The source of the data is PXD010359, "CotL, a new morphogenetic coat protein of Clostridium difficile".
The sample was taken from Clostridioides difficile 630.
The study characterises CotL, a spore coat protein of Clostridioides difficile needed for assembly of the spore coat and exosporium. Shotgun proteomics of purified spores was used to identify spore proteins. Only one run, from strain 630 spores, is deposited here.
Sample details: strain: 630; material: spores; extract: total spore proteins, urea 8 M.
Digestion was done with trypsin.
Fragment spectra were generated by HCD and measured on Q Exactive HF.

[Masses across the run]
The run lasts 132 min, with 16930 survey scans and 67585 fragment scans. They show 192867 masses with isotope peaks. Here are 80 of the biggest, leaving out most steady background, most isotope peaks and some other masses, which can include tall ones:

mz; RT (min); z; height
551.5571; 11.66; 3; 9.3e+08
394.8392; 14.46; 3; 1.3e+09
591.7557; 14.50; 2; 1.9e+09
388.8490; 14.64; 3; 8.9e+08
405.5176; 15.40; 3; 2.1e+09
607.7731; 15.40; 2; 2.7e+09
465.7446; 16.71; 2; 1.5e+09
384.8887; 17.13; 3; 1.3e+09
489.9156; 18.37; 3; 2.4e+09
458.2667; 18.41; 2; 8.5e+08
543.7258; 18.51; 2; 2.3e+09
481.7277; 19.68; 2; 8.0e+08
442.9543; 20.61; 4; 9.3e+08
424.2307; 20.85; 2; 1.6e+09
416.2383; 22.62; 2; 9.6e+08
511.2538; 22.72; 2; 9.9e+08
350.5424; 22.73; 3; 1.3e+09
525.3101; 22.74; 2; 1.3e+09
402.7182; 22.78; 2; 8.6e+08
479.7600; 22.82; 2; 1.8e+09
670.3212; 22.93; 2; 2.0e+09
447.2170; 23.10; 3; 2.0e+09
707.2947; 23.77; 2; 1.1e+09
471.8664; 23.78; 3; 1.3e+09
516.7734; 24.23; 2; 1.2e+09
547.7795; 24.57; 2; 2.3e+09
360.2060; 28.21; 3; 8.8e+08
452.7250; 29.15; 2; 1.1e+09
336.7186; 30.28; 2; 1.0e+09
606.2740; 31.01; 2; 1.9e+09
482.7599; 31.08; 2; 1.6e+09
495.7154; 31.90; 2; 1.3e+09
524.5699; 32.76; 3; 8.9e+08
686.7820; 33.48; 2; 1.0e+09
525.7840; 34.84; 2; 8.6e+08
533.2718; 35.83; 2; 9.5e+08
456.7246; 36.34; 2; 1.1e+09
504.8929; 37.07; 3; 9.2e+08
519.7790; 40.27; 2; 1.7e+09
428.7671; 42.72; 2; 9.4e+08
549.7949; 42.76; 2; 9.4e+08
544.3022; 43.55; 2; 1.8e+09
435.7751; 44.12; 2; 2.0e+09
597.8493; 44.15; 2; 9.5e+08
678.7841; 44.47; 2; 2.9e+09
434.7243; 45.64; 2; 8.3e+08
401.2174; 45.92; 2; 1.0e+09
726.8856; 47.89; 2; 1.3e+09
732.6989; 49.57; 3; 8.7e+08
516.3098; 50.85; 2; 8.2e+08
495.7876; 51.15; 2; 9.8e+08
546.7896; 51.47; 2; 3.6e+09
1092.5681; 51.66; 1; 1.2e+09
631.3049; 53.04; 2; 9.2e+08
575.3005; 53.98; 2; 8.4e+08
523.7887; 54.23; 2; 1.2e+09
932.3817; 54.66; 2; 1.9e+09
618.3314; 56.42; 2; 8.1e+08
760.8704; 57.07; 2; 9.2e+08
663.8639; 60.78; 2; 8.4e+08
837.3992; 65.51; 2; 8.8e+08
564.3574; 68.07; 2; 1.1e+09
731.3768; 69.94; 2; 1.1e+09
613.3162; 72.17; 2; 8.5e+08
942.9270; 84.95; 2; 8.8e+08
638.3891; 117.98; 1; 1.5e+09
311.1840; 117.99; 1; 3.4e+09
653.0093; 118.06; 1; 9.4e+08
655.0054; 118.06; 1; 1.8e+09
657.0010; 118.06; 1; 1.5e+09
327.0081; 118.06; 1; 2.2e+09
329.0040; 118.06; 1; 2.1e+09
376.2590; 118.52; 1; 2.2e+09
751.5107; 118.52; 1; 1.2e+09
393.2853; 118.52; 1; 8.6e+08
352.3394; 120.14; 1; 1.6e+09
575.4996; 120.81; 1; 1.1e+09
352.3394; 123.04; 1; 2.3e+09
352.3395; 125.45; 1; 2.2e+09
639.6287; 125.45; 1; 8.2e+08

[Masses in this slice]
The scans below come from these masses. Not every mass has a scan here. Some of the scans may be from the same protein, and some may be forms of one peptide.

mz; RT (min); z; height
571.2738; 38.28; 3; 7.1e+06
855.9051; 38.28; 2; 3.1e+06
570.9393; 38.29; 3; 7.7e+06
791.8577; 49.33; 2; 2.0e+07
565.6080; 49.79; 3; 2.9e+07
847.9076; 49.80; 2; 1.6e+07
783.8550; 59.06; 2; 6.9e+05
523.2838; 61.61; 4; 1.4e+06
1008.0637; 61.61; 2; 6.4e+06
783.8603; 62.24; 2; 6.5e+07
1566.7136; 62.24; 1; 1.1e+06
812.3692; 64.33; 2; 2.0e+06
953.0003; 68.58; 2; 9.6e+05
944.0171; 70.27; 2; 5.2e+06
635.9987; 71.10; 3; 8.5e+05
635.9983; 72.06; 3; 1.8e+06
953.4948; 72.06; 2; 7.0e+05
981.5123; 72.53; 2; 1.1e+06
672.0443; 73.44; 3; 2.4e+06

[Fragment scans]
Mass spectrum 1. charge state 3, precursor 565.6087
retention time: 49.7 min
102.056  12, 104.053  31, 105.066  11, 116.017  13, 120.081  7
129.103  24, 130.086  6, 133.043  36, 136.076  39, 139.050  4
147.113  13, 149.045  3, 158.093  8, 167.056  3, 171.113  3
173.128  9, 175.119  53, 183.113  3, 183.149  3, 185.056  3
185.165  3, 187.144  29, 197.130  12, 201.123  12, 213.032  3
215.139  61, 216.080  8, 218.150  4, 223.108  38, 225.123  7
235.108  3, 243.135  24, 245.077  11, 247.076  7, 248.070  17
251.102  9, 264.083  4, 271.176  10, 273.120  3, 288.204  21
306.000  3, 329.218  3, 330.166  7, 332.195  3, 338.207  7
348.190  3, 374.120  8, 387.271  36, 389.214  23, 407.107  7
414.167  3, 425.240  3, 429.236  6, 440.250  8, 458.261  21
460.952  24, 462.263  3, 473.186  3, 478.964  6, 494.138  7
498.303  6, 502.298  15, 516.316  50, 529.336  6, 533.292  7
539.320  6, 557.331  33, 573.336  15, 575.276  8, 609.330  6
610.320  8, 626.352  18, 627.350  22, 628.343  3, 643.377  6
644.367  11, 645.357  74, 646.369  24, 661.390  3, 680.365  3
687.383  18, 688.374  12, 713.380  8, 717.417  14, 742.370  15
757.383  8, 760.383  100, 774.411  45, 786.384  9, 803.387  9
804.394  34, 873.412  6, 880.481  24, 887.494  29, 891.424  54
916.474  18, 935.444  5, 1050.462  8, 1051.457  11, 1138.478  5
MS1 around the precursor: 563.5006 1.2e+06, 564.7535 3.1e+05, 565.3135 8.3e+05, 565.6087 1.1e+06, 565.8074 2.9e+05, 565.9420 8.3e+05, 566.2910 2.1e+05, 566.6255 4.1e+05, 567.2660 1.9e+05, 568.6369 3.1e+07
Interpreted peaks: 175.119 [y1 +R], 288.204 [y2 +I], 387.271 [y3 +V], 516.316 [y4 +E], 645.357 [y5 +E], 760.383 [y6 +D], 891.424 [y7 +M], 1051.457 [y8 +C[+57.0215]], 1138.478 [y9 +S], 329.218 [b3 +KSL], 458.261 [b4 +E], 557.331 [b5 +V], 644.367 [b6 +S], 804.394 [b7 +C[+57.0215]], 935.444 [b8 +M], 1050.462 [b9 +D], 158.093 [y1-NH3], 271.176 [y2-NH3], 498.303 [y4-H2O], 627.350 [y5-H2O], 742.370 [y6-H2O], 873.412 [y7-H2O], 440.250 [b4-H2O], 539.320 [b5-H2O], 626.352 [b6-H2O], 786.384 [b7-H2O], 529.336 [a5], 173.128 [internal-SL-CO], 183.113 [internal-SL-H2O], 201.123 [internal-SL], 215.139 [internal-LE-CO], 225.123 [internal-LE-H2O], 243.135 [internal-LE], 245.077 [internal-DE], 247.076 [internal-MD], 248.070 [internal-SC[+57.0215]], 330.166 [internal-SLE], 374.120 [internal-DEE], 407.107 [internal-C[+57.0215]MD], 429.236 [internal-SLEV], 473.186 [internal-DEEV], 494.138 [internal-SC[+57.0215]MD], 102.056 [imm(E)], 104.053 [imm(M)], 133.043 [imm(C(cam))]
Proposed peptides:
* KSLEVSC[+57.0215]MDEEVIR 99%

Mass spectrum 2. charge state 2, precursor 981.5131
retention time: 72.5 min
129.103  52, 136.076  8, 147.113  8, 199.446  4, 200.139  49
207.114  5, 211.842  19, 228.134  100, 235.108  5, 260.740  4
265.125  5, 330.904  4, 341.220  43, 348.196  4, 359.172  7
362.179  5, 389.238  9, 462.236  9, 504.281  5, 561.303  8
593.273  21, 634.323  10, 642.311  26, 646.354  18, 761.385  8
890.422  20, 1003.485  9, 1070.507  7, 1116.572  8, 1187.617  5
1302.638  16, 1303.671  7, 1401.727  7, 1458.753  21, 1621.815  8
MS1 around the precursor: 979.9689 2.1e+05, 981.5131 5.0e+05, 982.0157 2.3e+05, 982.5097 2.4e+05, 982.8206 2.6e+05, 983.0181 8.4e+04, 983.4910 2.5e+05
Interpreted peaks: 147.113 [y1 +K], 646.354 [y5], 761.385 [y6 +D], 890.422 [y7 +E], 1116.572 [y9 +LI], 1187.617 [y10 +A], 1302.638 [y11 +D], 1401.727 [y12 +V], 1458.753 [y13 +G], 1621.815 [y14 +Y], 228.134 [b2 +[+57.0215]-VA], 341.220 [b3 +L], 504.281 [b4 +Y], 561.303 [b5 +G], 129.103 [a1], 200.139 [a2], 136.076 [imm(Y)]
Proposed peptides:
* [+57.0215]-VALYGVDALIEDKNEQK 70%
* anything else 30%

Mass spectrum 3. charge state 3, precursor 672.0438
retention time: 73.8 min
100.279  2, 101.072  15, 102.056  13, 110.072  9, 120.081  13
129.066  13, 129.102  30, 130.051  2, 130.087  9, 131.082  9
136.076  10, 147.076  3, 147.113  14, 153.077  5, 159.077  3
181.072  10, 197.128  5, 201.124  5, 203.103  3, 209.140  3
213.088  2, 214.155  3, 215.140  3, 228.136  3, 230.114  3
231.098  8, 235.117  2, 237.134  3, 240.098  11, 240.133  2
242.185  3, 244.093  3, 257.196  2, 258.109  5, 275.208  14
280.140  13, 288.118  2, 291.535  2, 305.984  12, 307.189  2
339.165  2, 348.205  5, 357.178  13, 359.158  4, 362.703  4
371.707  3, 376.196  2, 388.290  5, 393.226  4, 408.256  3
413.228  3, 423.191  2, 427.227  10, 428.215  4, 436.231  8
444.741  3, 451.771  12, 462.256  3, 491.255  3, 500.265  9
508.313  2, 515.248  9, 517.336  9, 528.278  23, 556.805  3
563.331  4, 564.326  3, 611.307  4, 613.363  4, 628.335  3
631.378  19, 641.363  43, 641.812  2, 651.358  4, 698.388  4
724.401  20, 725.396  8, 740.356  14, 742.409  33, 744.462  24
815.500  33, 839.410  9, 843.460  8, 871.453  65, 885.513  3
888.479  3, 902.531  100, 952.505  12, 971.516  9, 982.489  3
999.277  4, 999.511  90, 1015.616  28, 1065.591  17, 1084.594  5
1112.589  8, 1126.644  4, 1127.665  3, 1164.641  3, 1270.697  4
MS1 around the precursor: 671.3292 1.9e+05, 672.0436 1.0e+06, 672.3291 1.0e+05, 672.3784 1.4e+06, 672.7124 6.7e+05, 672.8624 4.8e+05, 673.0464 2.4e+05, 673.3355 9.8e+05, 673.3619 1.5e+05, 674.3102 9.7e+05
Interpreted peaks: 147.113 [y1 +K], 275.208 [y2 +K], 388.290 [y3 +L], 517.336 [y4 +E], 631.378 [y5 +N], 744.462 [y6 +L], 815.500 [y7 +A], 408.256 [y7 2+], 902.531 [y8 +S], 451.771 [y8 2+], 1015.616 [y9 +I], 508.313 [y9 2+], 528.278 [b4], 641.363 [b5 +I], 742.409 [b6 +T], 371.707 [b6 2+], 871.453 [b7 +E], 436.231 [b7 2+], 999.511 [b8 +Q], 500.265 [b8 2+], 1112.589 [b9 +I], 556.805 [b9 2+], 129.102 [y1-H2O], 130.087 [y1-NH3], 257.196 [y2-H2O], 613.363 [y5-H2O], 307.189 [y5-H2O 2+], 885.513 [y8-NH3], 1126.644 [y10-NH3], 563.331 [y10-H2O 2+], 724.401 [b6-H2O], 362.703 [b6-H2O 2+], 427.227 [b7-H2O 2+], 982.489 [b8-NH3], 491.255 [b8-H2O 2+], 843.460 [a7], 971.516 [a8], 1084.594 [a9], 131.082 [internal-SA-CO], 159.077 [internal-SA], 197.128 [internal-IT-H2O], 201.124 [internal-IS], 203.103 [internal-TE-CO], 213.088 [internal-TE-H2O], 215.140 [internal-IT], 228.136 [internal-LN], 230.114 [internal-EQ-CO], 231.098 [internal-TE], 240.098 [internal-EQ-H2O], 242.185 [internal-LK], 244.093 [internal-NE], 258.109 [internal-EQ], 339.165 [internal-LNE-H2O], 357.178 [internal-LNE], 359.158 [internal-TEQ], 428.215 [internal-ALNE], 101.072 [imm(Q)], 102.056 [imm(E)]
Proposed peptides:
* LREEITEQISALNELKK 99%

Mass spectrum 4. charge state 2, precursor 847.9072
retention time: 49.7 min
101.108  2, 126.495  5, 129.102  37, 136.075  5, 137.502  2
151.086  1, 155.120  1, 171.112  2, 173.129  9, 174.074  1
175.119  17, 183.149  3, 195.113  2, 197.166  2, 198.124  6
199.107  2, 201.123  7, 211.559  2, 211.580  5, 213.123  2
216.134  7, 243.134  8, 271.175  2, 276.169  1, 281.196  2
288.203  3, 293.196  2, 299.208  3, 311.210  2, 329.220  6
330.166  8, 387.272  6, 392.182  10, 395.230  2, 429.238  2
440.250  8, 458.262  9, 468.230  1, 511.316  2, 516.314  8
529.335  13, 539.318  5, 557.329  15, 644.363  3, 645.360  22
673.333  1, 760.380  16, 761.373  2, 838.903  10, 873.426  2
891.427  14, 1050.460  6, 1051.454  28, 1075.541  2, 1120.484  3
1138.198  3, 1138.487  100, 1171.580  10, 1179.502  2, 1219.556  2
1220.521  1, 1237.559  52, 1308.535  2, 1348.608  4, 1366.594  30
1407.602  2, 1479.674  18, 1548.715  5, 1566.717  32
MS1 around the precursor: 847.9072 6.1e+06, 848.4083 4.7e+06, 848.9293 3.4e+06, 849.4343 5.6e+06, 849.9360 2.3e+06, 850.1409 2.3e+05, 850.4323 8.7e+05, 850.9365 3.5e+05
The same neutral mass as scan 1, in a different charge state and at about the same time. The peaks in common include scan 1's y2, y3, y4, y5, y6, y7, y8 and y9.
Interpreted peaks: 175.119 [y1 +R], 288.203 [y2 +I], 387.272 [y3 +V], 516.314 [y4 +E], 645.360 [y5 +E], 760.380 [y6 +D], 891.427 [y7 +M], 1051.454 [y8 +C[+57.0215]], 1138.487 [y9 +S], 1237.559 [y10 +V], 1366.594 [y11 +E], 1479.674 [y12 +L], 1566.717 [y13 +S], 216.134 [b2 +KS], 329.220 [b3 +L], 458.262 [b4 +E], 557.329 [b5 +V], 644.363 [b6 +S], 1050.460 [b9 +C[+57.0215]MD], 1179.502 [b10 +E], 1308.535 [b11 +E], 1407.602 [b12 +V], 271.175 [y2-NH3], 873.426 [y7-H2O], 1120.484 [y9-H2O], 1219.556 [y10-H2O], 1220.521 [y10-NH3], 1548.715 [y13-H2O], 198.124 [b2-H2O], 199.107 [b2-NH3], 311.210 [b3-H2O], 440.250 [b4-H2O], 539.318 [b5-H2O], 101.108 [a1], 529.335 [a5], 838.903 [precursor-H2O 2+], 173.129 [internal-SL-CO], 201.123 [internal-SL], 243.134 [internal-LE], 330.166 [internal-SLE]
Proposed peptides:
* KSLEVSC[+57.0215]MDEEVIR 99%

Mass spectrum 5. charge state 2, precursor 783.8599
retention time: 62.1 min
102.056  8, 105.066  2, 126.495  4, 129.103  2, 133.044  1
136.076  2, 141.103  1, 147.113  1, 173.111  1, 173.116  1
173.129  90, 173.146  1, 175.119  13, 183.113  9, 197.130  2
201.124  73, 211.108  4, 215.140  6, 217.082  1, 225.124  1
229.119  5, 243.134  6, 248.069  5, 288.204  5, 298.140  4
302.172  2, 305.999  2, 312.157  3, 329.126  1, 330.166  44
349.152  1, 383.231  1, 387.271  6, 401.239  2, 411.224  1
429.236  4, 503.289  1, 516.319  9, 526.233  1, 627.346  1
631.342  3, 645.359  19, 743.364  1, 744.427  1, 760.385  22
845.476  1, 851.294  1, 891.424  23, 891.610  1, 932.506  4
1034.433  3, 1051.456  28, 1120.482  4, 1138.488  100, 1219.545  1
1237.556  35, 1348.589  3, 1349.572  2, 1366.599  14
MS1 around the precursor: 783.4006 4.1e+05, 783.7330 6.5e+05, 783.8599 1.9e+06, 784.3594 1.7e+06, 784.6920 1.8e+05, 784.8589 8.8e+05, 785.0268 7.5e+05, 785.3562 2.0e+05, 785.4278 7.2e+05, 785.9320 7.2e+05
Relative to scan 4, this peptide measures about 128.09 Da lighter. Shared peaks include scan 4's y4, y5, y6, y7, y8, y9, y10 and y11. Shifted by that mass: scan 4's b3 to 201.124 (b2 here), b4 to 330.166 (b3 here), b5 to 429.236 (b4 here).
Interpreted peaks: 175.119 [y1 +R], 288.204 [y2 +I], 387.271 [y3 +V], 516.319 [y4 +E], 645.359 [y5 +E], 760.385 [y6 +D], 891.424 [y7 +M], 1051.456 [y8 +C[+57.0215]], 526.233 [y8 2+], 1138.488 [y9 +S], 1237.556 [y10 +V], 1366.599 [y11 +E], 201.124 [b2 +SL], 330.166 [b3 +E], 429.236 [b4 +V], 627.346 [y5-H2O], 743.364 [y6-NH3], 1034.433 [y8-NH3], 1120.482 [y9-H2O], 1219.545 [y10-H2O], 1348.589 [y11-H2O], 1349.572 [y11-NH3], 183.113 [b2-H2O], 312.157 [b3-H2O], 411.224 [b4-H2O], 173.129 [a2], 302.172 [a3], 401.239 [a4], 211.108 [internal-EV-H2O], 215.140 [internal-LE-CO], 225.124 [internal-LE-H2O], 229.119 [internal-EV], 243.134 [internal-LE], 248.069 [internal-SC[+57.0215]], 102.056 [imm(E)], 133.044 [imm(C(cam))]
Proposed peptides:
* SLEVSC[+57.0215]MDEEVIR 99%

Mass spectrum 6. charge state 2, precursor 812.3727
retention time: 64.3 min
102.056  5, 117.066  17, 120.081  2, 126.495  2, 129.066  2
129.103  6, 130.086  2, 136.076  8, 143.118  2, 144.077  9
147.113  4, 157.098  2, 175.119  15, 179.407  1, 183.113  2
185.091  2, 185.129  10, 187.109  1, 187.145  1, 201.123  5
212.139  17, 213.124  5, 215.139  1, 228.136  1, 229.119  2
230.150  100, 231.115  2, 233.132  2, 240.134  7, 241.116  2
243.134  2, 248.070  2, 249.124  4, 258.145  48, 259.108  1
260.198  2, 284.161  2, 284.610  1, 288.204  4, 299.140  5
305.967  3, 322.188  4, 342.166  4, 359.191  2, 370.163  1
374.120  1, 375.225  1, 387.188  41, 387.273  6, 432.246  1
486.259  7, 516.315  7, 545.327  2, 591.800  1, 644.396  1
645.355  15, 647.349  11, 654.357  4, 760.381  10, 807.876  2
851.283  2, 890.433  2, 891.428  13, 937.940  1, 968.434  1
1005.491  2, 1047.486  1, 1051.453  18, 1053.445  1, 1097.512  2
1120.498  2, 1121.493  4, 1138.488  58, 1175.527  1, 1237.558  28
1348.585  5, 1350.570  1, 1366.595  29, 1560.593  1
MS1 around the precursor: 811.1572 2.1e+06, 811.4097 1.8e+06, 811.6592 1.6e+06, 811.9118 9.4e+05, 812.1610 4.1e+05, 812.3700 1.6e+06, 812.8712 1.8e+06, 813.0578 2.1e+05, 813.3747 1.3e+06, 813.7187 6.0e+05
Against scan 5, the neutral mass is about 57.03 Da heavier. Shared peaks include that scan's y4, y5, y6, y7, y8, y9, y10 and y11. Moved by the same mass: scan 5's b2 to 258.145, b3 to 387.188, b4 to 486.259.
Interpreted peaks: 175.119 [y1 +R], 288.204 [y2 +I], 387.273 [y3 +V], 516.315 [y4 +E], 645.355 [y5 +E], 760.381 [y6 +D], 891.428 [y7 +M], 1051.453 [y8 +C[+57.0215]], 1138.488 [y9 +S], 1237.558 [y10 +V], 1366.595 [y11 +E], 258.145 [b2 +[+57.0215]-SL], 387.188 [b3 +E], 486.259 [b4 +V], 1348.585 [y11-H2O], 240.134 [b2-H2O], 117.066 [a1], 230.150 [a2], 359.191 [a3], 187.109 [internal-VS], 201.123 [internal-EV-CO], 215.139 [internal-LE-CO], 229.119 [internal-EV], 243.134 [internal-LE], 248.070 [internal-SC[+57.0215]], 374.120 [internal-DEE], 102.056 [imm(E)]
Proposed peptides:
* [+57.0215]-SLEVSC[+57.0215]MDEEVIR 65%
* anything else 35%

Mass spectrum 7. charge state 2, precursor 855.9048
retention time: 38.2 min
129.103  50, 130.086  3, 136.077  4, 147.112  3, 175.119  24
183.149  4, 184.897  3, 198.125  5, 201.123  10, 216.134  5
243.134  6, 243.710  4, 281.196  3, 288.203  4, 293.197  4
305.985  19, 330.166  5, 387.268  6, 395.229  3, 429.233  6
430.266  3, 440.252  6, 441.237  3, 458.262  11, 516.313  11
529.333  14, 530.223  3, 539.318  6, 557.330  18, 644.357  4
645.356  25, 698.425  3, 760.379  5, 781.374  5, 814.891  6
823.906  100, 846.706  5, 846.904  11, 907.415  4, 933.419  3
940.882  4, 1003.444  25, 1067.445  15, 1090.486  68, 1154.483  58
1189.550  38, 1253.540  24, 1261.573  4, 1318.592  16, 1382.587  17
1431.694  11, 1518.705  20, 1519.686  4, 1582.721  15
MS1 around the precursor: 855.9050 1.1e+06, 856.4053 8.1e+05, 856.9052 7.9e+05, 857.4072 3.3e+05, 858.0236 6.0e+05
Compared with scan 1, the neutral mass is about 15.99 Da heavier. The peaks in common include that scan's b5, b6, y1, y2, y3, y4, y5 and y6. Shifted by that mass: scan 1's y7 to 907.415, y8 to 1067.445, y9 to 1154.483.
Interpreted peaks: 175.119 [y1 +R], 288.203 [y2 +I], 387.268 [y3 +V], 516.313 [y4 +E], 645.356 [y5 +E], 760.379 [y6 +D], 907.415 [y7 +M[+15.9949]], 1067.445 [y8 +C[+57.0215]], 1154.483 [y9 +S], 1253.540 [y10 +V], 1382.587 [y11 +E], 1582.721 [y13 +SL], 216.134 [b2 +KS], 458.262 [b4 +LE], 557.330 [b5 +V], 644.357 [b6 +S], 1003.444 [y8-CH4SO], 1090.486 [y9-CH4SO], 1189.550 [y10-CH4SO], 1318.592 [y11-CH4SO], 1518.705 [y13-CH4SO], 198.125 [b2-H2O], 440.252 [b4-H2O], 441.237 [b4-NH3], 539.318 [b5-H2O], 933.419 [b8-H2O], 1519.686 [b13-NH3], 430.266 [a4], 529.333 [a5], 823.906 [precursor-CH4SO 2+], 846.904 [precursor-H2O 2+], 201.123 [internal-SL], 243.134 [internal-LE], 330.166 [internal-SLE], 429.233 [internal-SLEV]
Proposed peptides:
* KSLEVSC[+57.0215]M[+15.9949]DEEVIR 99%

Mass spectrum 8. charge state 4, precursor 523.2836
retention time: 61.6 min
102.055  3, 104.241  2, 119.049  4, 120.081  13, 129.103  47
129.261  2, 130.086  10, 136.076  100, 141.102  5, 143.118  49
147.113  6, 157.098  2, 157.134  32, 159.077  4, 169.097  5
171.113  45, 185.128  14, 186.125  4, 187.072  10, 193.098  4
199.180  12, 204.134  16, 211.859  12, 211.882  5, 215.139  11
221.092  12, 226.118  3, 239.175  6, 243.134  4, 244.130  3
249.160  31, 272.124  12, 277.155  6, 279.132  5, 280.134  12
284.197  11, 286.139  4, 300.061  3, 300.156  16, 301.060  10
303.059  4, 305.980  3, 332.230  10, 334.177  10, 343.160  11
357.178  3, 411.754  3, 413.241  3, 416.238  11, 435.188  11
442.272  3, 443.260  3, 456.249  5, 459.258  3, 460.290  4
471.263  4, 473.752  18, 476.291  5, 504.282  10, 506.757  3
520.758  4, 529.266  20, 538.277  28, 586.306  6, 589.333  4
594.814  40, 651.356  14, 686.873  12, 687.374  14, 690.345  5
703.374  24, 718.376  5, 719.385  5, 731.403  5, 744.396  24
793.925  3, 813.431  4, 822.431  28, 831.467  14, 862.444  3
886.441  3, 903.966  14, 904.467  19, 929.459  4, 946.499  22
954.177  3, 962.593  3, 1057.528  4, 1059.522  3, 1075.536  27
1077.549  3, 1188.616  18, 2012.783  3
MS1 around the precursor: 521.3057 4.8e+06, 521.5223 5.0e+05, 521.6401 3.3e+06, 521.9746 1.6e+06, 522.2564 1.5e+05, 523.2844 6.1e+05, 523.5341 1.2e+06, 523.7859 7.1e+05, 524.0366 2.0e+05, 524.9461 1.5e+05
Interpreted peaks: 147.113 [y1 +K], 332.230 [y2 +K[+57.0215]], 460.290 [y3 +Q], 589.333 [y4 +E], 703.374 [y5 +N], 831.467 [y6 +K], 416.238 [y6 2+], 946.499 [y7 +D], 473.752 [y7 2+], 1075.536 [y8 +E], 538.277 [y8 2+], 1188.616 [y9 +I], 594.814 [y9 2+], 651.356 [y10 2+ +L], 686.873 [y11 2+ +A], 744.396 [y12 2+ +D], 793.925 [y13 2+ +V], 822.431 [y14 2+ +G], 903.966 [y15 2+ +Y], 171.113 [b2 +VA], 284.197 [b3 +L], 504.282 [b5 +YG], 718.376 [b7 +VD], 129.103 [y1-H2O], 130.086 [y1-NH3], 443.260 [y3-NH3], 929.459 [y7-NH3], 1057.528 [y8-H2O], 529.266 [y8-H2O 2+], 586.306 [y9-NH3 2+], 813.431 [y14-H2O 2+], 143.118 [a2], 157.098 [internal-GV], 157.134 [internal-AL-CO], 159.077 [internal-DA-CO], 185.128 [internal-AL], 187.072 [internal-DA], 193.098 [internal-YG-CO], 215.139 [internal-IE-CO], 221.092 [internal-YG], 243.134 [internal-IE], 244.130 [internal-DK], 249.160 [internal-LY-CO], 272.124 [internal-GVD], 277.155 [internal-LY], 286.139 [internal-VDA], 300.156 [internal-DAL], 334.177 [internal-LYG], 343.160 [internal-GVDA], 413.241 [internal-DALI], 435.188 [internal-YGVD], 102.055 [imm(E)], 136.076 [imm(Y)], 687.374 [y11 2+ 13C], 904.467 [y15 2+ 13C]
Proposed peptides:
* VALYGVDALIEDKNEQK[+57.0215]K 75%
* anything else 25%

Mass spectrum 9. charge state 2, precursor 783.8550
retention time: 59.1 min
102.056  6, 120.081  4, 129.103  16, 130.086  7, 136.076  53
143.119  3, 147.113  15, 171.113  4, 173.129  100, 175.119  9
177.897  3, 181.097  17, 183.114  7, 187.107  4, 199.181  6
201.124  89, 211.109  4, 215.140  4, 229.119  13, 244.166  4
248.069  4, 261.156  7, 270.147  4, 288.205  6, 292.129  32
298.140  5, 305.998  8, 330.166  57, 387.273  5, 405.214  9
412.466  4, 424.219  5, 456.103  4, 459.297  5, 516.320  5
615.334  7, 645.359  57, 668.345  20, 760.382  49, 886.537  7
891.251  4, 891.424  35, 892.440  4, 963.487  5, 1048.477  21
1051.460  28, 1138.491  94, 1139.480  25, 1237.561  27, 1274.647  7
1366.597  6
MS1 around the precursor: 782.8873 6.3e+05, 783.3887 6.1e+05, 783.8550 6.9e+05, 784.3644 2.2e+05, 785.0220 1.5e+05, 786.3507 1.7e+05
The same precursor as scan 5, but 3 min earlier. Recurring here: scan 5's y4, y5, y6, y7, y8, y9, y10 and y11.
Interpreted peaks: 175.119 [y1 +R], 288.205 [y2 +I], 387.273 [y3 +V], 516.320 [y4 +E], 645.359 [y5 +E], 760.382 [y6 +D], 891.424 [y7 +M], 1051.460 [y8 +C[+57.0215]], 1138.491 [y9 +S], 1237.561 [y10 +V], 1366.597 [y11 +E], 201.124 [b2 +SL], 330.166 [b3 +E], 183.114 [b2-H2O], 173.129 [a2], 187.107 [internal-VS], 211.109 [internal-EV-H2O], 229.119 [internal-EV], 248.069 [internal-SC[+57.0215]], 102.056 [imm(E)]
Proposed peptides:
* SLEVSC[+57.0215]MDEEVIR 90%

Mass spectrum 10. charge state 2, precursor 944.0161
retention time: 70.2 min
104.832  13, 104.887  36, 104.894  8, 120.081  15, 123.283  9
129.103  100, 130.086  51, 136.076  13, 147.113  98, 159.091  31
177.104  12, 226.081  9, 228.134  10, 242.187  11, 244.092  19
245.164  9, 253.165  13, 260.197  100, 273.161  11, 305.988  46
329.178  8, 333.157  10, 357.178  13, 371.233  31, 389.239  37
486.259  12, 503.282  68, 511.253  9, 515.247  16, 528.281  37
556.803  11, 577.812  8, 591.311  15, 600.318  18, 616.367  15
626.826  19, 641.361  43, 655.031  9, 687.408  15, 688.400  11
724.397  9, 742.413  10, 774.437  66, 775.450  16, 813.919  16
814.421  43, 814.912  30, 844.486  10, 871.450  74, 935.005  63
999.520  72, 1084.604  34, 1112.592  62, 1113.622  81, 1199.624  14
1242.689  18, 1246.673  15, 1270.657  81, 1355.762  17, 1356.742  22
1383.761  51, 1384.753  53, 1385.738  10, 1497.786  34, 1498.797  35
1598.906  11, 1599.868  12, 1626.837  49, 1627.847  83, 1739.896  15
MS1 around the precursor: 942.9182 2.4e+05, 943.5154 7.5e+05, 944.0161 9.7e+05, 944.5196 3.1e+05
Interpreted peaks: 147.113 [y1 +K], 260.197 [y2 +L], 389.239 [y3 +E], 503.282 [y4 +N], 616.367 [y5 +L], 687.408 [y6 +A], 774.437 [y7 +S], 528.281 [b4], 641.361 [b5 +I], 742.413 [b6 +T], 871.450 [b7 +E], 999.520 [b8 +Q], 1112.592 [b9 +I], 556.803 [b9 2+], 1199.624 [b10 +S], 600.318 [b10 2+], 1270.657 [b11 +A], 1383.761 [b12 +L], 1497.786 [b13 +N], 1626.837 [b14 +E], 813.919 [b14 2+], 1739.896 [b15 +L], 129.103 [y1-H2O], 130.086 [y1-NH3], 242.187 [y2-H2O], 486.259 [y4-NH3], 253.165 [b2-NH3], 511.253 [b4-NH3], 724.397 [b6-H2O], 591.311 [b10-H2O 2+], 626.826 [b11-H2O 2+], 371.233 [a3], 1084.604 [a9], 1355.762 [a12], 935.005 [precursor-NH3 2+], 226.081 [internal-NE-H2O], 228.134 [internal-LN], 244.092 [internal-NE], 357.178 [internal-LNE], 814.421 [b14 2+ 13C], 1384.753 [b12 13C], 1498.797 [b13 13C], 1627.847 [b14 13C]
Proposed peptides:
* LREEITEQISALNELK as its M+1 isotope 99%

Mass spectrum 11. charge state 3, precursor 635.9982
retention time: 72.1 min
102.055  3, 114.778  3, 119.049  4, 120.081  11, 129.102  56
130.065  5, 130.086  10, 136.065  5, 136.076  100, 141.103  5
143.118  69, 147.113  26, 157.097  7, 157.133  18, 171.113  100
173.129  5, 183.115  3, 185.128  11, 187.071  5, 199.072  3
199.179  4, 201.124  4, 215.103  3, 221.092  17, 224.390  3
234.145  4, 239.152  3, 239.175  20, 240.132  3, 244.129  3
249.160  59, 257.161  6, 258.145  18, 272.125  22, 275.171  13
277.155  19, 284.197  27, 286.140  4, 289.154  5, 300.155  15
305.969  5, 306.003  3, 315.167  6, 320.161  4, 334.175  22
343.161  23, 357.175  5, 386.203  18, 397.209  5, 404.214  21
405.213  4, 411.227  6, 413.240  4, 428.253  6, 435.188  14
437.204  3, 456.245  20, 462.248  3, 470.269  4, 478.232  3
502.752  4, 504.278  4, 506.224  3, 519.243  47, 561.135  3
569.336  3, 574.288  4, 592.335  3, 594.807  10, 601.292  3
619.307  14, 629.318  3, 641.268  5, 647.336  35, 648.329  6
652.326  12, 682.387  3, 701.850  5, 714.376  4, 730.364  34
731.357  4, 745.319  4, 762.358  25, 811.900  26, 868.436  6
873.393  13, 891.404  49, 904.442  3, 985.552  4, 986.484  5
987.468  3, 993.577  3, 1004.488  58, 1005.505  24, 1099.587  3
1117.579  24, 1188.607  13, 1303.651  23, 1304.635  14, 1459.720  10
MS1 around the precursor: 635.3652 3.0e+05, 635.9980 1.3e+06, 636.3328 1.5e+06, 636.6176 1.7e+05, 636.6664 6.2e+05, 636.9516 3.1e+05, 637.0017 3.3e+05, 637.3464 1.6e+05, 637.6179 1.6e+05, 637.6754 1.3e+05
Interpreted peaks: 147.113 [y1 +K], 275.171 [y2 +Q], 404.214 [y3 +E], 519.243 [y4 +N[+0.9840]], 647.336 [y5 +K], 762.358 [y6 +D], 891.404 [y7 +E], 1004.488 [y8 +I], 502.752 [y8 2+], 1117.579 [y9 +L], 1188.607 [y10 +A], 594.807 [y10 2+], 1303.651 [y11 +D], 652.326 [y11 2+], 701.850 [y12 2+ +V], 1459.720 [y13 +G], 730.364 [y13 2+], 811.900 [y14 2+ +Y], 868.436 [y15 2+ +L], 171.113 [b2 +VA], 284.197 [b3 +L], 504.278 [b5 +YG], 129.102 [y1-H2O], 130.086 [y1-NH3], 257.161 [y2-H2O], 258.145 [y2-NH3], 386.203 [y3-H2O], 629.318 [y5-H2O], 315.167 [y5-H2O 2+], 873.393 [y7-H2O], 437.204 [y7-H2O 2+], 986.484 [y8-H2O], 987.468 [y8-NH3], 143.118 [a2], 157.097 [internal-GV], 157.133 [internal-AL-CO], 185.128 [internal-AL], 187.071 [internal-DA], 215.103 [internal-VD], 221.092 [internal-YG], 244.129 [internal-DK], 249.160 [internal-LY-CO], 272.125 [internal-GVD], 277.155 [internal-LY], 286.140 [internal-VDA], 300.155 [internal-DAL], 320.161 [internal-YGV], 334.175 [internal-LYG], 343.161 [internal-GVDA], 405.213 [internal-ALYG], 413.240 [internal-DALI], 435.188 [internal-YGVD], 102.055 [imm(E)], 136.076 [imm(Y)]
Proposed peptides:
* VALYGVDALIEDKN[+0.9840]EQK 99%

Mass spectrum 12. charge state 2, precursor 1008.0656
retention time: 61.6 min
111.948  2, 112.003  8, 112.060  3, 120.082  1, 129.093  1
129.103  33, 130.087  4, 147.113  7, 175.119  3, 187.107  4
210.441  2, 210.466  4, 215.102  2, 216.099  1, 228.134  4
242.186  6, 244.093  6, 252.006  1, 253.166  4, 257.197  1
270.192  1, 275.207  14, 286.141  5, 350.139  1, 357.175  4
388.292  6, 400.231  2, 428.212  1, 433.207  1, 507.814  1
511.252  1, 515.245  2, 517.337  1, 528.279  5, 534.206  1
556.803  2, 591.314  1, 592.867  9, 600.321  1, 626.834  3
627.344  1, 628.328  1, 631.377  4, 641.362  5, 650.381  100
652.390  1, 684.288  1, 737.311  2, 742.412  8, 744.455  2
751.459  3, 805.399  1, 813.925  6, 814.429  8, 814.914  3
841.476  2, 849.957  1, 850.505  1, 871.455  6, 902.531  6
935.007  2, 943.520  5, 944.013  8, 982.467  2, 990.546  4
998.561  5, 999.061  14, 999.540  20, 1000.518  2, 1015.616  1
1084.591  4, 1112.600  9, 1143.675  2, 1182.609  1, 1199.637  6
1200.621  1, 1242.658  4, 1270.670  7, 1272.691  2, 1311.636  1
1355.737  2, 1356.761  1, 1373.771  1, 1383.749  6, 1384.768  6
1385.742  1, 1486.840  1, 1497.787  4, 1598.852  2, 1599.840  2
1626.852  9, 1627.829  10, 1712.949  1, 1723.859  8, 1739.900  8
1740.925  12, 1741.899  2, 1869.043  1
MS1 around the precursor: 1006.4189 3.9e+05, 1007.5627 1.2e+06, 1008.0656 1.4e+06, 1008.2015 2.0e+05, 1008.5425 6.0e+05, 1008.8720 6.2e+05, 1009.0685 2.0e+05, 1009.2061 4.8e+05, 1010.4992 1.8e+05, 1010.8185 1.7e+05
Interpreted peaks: 147.113 [y1 +K], 275.207 [y2 +K], 388.292 [y3 +L], 517.337 [y4 +E], 631.377 [y5 +N], 744.455 [y6 +L], 902.531 [y8 +SA], 1015.616 [y9 +I], 1143.675 [y10 +Q], 1373.771 [y12 +TE], 1486.840 [y13 +I], 270.192 [b2 +LR], 528.279 [b4 +EE], 641.362 [b5 +I], 742.412 [b6 +T], 871.455 [b7 +E], 1112.600 [b9 +QI], 556.803 [b9 2+], 1199.637 [b10 +S], 600.321 [b10 2+], 1270.670 [b11 +A], 1383.749 [b12 +L], 1497.787 [b13 +N], 1626.852 [b14 +E], 813.925 [b14 2+], 1739.900 [b15 +L], 129.103 [y1-H2O], 130.087 [y1-NH3], 257.197 [y2-H2O], 1355.737 [y12-H2O], 1356.761 [y12-NH3], 1598.852 [y14-NH3], 253.166 [b2-NH3], 511.252 [b4-NH3], 982.467 [b8-NH3], 1182.609 [b10-NH3], 591.314 [b10-H2O 2+], 626.834 [b11-H2O 2+], 805.399 [b14-NH3 2+], 998.561 [precursor-H2O 2+], 999.061 [precursor-NH3 2+], 357.175 [internal-LNE], 428.212 [internal-ALNE], 814.429 [b14 2+ 13C]
Proposed peptides:
* LREEITEQISALNELKK as its M+1 isotope 99%

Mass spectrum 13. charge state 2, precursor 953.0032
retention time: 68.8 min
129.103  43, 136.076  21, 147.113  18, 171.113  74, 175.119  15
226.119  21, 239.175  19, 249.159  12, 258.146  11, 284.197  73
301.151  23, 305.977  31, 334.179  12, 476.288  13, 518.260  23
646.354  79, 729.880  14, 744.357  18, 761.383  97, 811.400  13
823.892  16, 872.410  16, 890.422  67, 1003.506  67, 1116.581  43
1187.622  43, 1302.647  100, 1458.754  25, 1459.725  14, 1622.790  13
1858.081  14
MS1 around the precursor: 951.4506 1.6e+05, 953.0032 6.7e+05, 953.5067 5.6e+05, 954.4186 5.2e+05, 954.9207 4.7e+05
Compared with scan 11, this peptide measures about 0.98 Da lighter. Recurring here: that scan's b2, b3 and y1. Shifted by that mass: that scan's y4 to 518.260, y5 to 646.354, y6 to 761.383, y7 to 890.422, y8 to 1003.506.
Interpreted peaks: 147.113 [y1 +K], 518.260 [y4 +NEQ], 646.354 [y5 +K], 761.383 [y6 +D], 890.422 [y7 +E], 1003.506 [y8 +I], 1116.581 [y9 +L], 1187.622 [y10 +A], 1302.647 [y11 +D], 1458.754 [y13 +GV], 729.880 [y13 2+], 811.400 [y14 2+ +Y], 171.113 [b2 +VA], 284.197 [b3 +L], 129.103 [y1-H2O], 258.146 [y2-NH3], 744.357 [y6-NH3], 872.410 [y7-H2O], 334.179 [internal-LYG], 136.076 [imm(Y)]
Proposed peptides:
* VALYGVDALIEDKNEQK 99%

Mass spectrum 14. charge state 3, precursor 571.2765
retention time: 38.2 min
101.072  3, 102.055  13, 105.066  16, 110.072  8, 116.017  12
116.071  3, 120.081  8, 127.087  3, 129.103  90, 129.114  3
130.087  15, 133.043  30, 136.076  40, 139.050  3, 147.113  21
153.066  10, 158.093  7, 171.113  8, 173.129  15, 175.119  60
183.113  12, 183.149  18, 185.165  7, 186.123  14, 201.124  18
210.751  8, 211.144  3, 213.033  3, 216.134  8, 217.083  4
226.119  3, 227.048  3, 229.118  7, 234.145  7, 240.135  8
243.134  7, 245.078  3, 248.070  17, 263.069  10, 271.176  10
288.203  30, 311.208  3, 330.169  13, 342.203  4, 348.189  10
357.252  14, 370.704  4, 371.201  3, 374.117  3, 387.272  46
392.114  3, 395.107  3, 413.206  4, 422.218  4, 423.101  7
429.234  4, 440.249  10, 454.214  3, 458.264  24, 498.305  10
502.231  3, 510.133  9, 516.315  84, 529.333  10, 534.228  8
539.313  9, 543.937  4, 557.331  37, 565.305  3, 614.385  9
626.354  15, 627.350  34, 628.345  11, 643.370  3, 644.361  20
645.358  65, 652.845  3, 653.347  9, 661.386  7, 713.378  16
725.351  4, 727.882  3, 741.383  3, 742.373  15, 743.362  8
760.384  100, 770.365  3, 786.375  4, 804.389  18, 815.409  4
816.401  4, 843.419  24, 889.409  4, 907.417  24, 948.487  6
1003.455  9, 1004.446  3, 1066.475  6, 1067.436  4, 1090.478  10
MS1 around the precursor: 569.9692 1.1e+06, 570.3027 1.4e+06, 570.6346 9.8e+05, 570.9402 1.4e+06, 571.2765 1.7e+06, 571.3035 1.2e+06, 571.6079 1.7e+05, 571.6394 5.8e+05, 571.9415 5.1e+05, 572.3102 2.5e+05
Interpreted peaks: 175.119 [y1 +R], 288.203 [y2 +I], 387.272 [y3 +V], 516.315 [y4 +E], 645.358 [y5 +E], 760.384 [y6 +D], 907.417 [y7 +M[+15.9949]], 454.214 [y7 2+], 534.228 [y8 2+ +C[+57.0215]], 216.134 [b2 +KS], 458.264 [b4 +LE], 557.331 [b5 +V], 644.361 [b6 +S], 804.389 [b7 +C[+57.0215]], 158.093 [y1-NH3], 271.176 [y2-NH3], 498.305 [y4-H2O], 627.350 [y5-H2O], 742.373 [y6-H2O], 743.362 [y6-NH3], 843.419 [y7-CH4SO], 889.409 [y7-H2O], 1003.455 [y8-CH4SO], 502.231 [y8-CH4SO 2+], 1090.478 [y9-CH4SO], 311.208 [b3-H2O], 440.249 [b4-H2O], 539.313 [b5-H2O], 626.354 [b6-H2O], 786.375 [b7-H2O], 529.333 [a5], 173.129 [internal-SL-CO], 183.113 [internal-SL-H2O], 201.124 [internal-SL], 217.083 [internal-DE-CO], 229.118 [internal-EV], 243.134 [internal-LE], 245.078 [internal-DE], 248.070 [internal-SC[+57.0215]], 263.069 [internal-M[+15.9949]D], 330.169 [internal-SLE], 342.203 [internal-LEV], 374.117 [internal-DEE], 392.114 [internal-M[+15.9949]DE], 395.107 [internal-SC[+57.0215]M[+15.9949]], 423.101 [internal-C[+57.0215]M[+15.9949]D], 429.234 [internal-SLEV], 510.133 [internal-SC[+57.0215]M[+15.9949]D], 102.055 [imm(E)], 129.114 [imm(R)], 133.043 [imm(C(cam))]
Proposed peptides:
* KSLEVSC[+57.0215]M[+15.9949]DEEVIR as its M+1 isotope 99%

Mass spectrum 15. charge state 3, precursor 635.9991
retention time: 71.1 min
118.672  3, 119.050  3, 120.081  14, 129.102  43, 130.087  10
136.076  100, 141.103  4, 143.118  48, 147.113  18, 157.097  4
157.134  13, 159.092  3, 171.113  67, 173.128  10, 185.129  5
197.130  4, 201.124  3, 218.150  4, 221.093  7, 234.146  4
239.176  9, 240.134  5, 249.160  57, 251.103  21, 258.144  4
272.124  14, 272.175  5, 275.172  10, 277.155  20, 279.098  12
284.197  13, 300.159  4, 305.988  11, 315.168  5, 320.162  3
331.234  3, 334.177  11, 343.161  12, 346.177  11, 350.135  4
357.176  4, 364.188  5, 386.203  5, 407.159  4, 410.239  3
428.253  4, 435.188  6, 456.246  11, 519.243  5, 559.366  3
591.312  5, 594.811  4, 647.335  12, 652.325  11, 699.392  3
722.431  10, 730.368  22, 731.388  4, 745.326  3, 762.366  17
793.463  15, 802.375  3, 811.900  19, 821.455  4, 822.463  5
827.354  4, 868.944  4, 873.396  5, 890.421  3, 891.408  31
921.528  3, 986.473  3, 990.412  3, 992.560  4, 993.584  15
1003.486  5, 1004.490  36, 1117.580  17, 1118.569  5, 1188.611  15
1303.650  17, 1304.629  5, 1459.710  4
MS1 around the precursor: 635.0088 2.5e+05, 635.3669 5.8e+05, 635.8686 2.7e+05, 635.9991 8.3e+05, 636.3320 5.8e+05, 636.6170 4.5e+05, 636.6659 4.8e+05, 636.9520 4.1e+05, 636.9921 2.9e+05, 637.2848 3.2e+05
Same precursor as scan 11. Recurring here: scan 11's y8, y9, y10, y10 2+, y11, y11 2+, y13 2+ and y14 2+.
Interpreted peaks: 147.113 [y1 +K], 275.172 [y2 +Q], 519.243 [y4 +N[+0.9840]E], 647.335 [y5 +K], 762.366 [y6 +D], 891.408 [y7 +E], 1004.490 [y8 +I], 1117.580 [y9 +L], 1188.611 [y10 +A], 594.811 [y10 2+], 1303.650 [y11 +D], 652.325 [y11 2+], 730.368 [y13 2+ +GV], 811.900 [y14 2+ +Y], 171.113 [b2 +VA], 284.197 [b3 +L], 129.102 [y1-H2O], 130.087 [y1-NH3], 258.144 [y2-NH3], 386.203 [y3-H2O], 315.168 [y5-H2O 2+], 873.396 [y7-H2O], 986.473 [y8-H2O], 143.118 [a2], 157.097 [internal-GV], 157.134 [internal-AL-CO], 185.129 [internal-AL], 221.093 [internal-YG], 249.160 [internal-LY-CO], 272.124 [internal-GVD], 277.155 [internal-LY], 320.162 [internal-YGV], 334.177 [internal-LYG], 343.161 [internal-GVDA], 435.188 [internal-YGVD], 136.076 [imm(Y)]
Proposed peptides:
* VALYGVDALIEDKN[+0.9840]EQK 99%

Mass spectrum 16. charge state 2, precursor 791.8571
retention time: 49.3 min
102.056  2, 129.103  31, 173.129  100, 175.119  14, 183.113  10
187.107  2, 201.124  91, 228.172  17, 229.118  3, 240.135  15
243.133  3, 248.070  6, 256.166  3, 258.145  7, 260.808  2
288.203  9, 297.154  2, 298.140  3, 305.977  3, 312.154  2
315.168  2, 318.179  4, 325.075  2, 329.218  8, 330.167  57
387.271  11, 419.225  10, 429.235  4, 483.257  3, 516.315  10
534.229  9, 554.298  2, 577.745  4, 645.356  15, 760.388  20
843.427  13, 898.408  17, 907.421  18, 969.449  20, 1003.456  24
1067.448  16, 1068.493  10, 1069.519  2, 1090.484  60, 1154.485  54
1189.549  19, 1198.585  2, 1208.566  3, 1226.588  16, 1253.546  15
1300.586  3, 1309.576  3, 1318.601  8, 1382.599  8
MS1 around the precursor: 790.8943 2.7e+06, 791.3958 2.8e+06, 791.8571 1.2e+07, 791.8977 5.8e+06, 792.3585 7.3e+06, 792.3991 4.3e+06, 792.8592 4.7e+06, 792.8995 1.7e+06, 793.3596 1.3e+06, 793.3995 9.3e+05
Relative to scan 5, the neutral mass is about 15.99 Da heavier. The peaks in common include that scan's b3, b4, y1, y2, y3, y4, y5 and y6. Shifted by that mass, divided by the ion's charge: scan 5's y7 to 907.421, y8 to 1067.448, y8 2+ to 534.229, y9 to 1154.485, y10 to 1253.546.
Interpreted peaks: 175.119 [y1 +R], 288.203 [y2 +I], 387.271 [y3 +V], 516.315 [y4 +E], 645.356 [y5 +E], 760.388 [y6 +D], 907.421 [y7 +M[+15.9949]], 1067.448 [y8 +C[+57.0215]], 534.229 [y8 2+], 1154.485 [y9 +S], 577.745 [y9 2+], 1253.546 [y10 +V], 1382.599 [y11 +E], 201.124 [b2 +SL], 330.167 [b3 +E], 429.235 [b4 +V], 843.427 [y7-CH4SO], 1003.456 [y8-CH4SO], 1090.484 [y9-CH4SO], 1189.549 [y10-CH4SO], 1318.601 [y11-CH4SO], 183.113 [b2-H2O], 312.154 [b3-H2O], 173.129 [a2], 187.107 [internal-VS], 229.118 [internal-EV], 243.133 [internal-LE], 248.070 [internal-SC[+57.0215]], 102.056 [imm(E)]
Proposed peptides:
* SLEVSC[+57.0215]M[+15.9949]DEEVIR 99%
Further peaks fit a co-eluting peptide: ISGVGTVAGC[+57.0215]YVTNGK/2 at m/z 791.90, with 258.145 [b3], 318.179 [y3], 419.225 [y4], 898.408 [y8], 969.449 [y9], 1226.588 [y12]

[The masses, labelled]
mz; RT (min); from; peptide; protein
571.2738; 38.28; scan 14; KSLEVSC[+57.0215]M[+15.9949]DEEVIR as its M+1 isotope; plfB
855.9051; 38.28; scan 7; KSLEVSC[+57.0215]M[+15.9949]DEEVIR; plfB
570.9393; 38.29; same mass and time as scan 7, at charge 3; KSLEVSC[+57.0215]M[+15.9949]DEEVIR; plfB
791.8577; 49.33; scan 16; SLEVSC[+57.0215]M[+15.9949]DEEVIR; plfB
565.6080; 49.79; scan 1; KSLEVSC[+57.0215]MDEEVIR; plfB
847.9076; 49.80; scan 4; KSLEVSC[+57.0215]MDEEVIR; plfB
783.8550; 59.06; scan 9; SLEVSC[+57.0215]MDEEVIR; plfB
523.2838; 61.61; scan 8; VALYGVDALIEDKNEQK[+57.0215]K (uncertain); plfB, if the peptide is right
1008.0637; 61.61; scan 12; LREEITEQISALNELKK as its M+1 isotope; plfB
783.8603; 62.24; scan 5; SLEVSC[+57.0215]MDEEVIR; plfB
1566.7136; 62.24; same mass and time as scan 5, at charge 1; SLEVSC[+57.0215]MDEEVIR; plfB
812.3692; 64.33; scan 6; [+57.0215]-SLEVSC[+57.0215]MDEEVIR (uncertain); plfB, if the peptide is right
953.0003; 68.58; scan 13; VALYGVDALIEDKNEQK; plfB
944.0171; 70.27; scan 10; LREEITEQISALNELK as its M+1 isotope; plfB
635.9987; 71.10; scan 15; VALYGVDALIEDKN[+0.9840]EQK; plfB
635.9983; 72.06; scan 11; VALYGVDALIEDKN[+0.9840]EQK; plfB
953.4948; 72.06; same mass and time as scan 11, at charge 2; VALYGVDALIEDKN[+0.9840]EQK; plfB
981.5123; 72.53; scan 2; [+57.0215]-VALYGVDALIEDKNEQK (uncertain); plfB, if the peptide is right
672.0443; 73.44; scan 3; LREEITEQISALNELKK; plfB

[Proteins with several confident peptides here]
- Scans 1, 3, 4, 5, 7, 9, 10, 11, 12, 13, 14, 15 and 16: 5 peptides of Formate acetyltransferase (plfB, Q189V5). These scans cover residues 177-224 of its 743 residues. Scans 2, 6 and 8 may belong here too.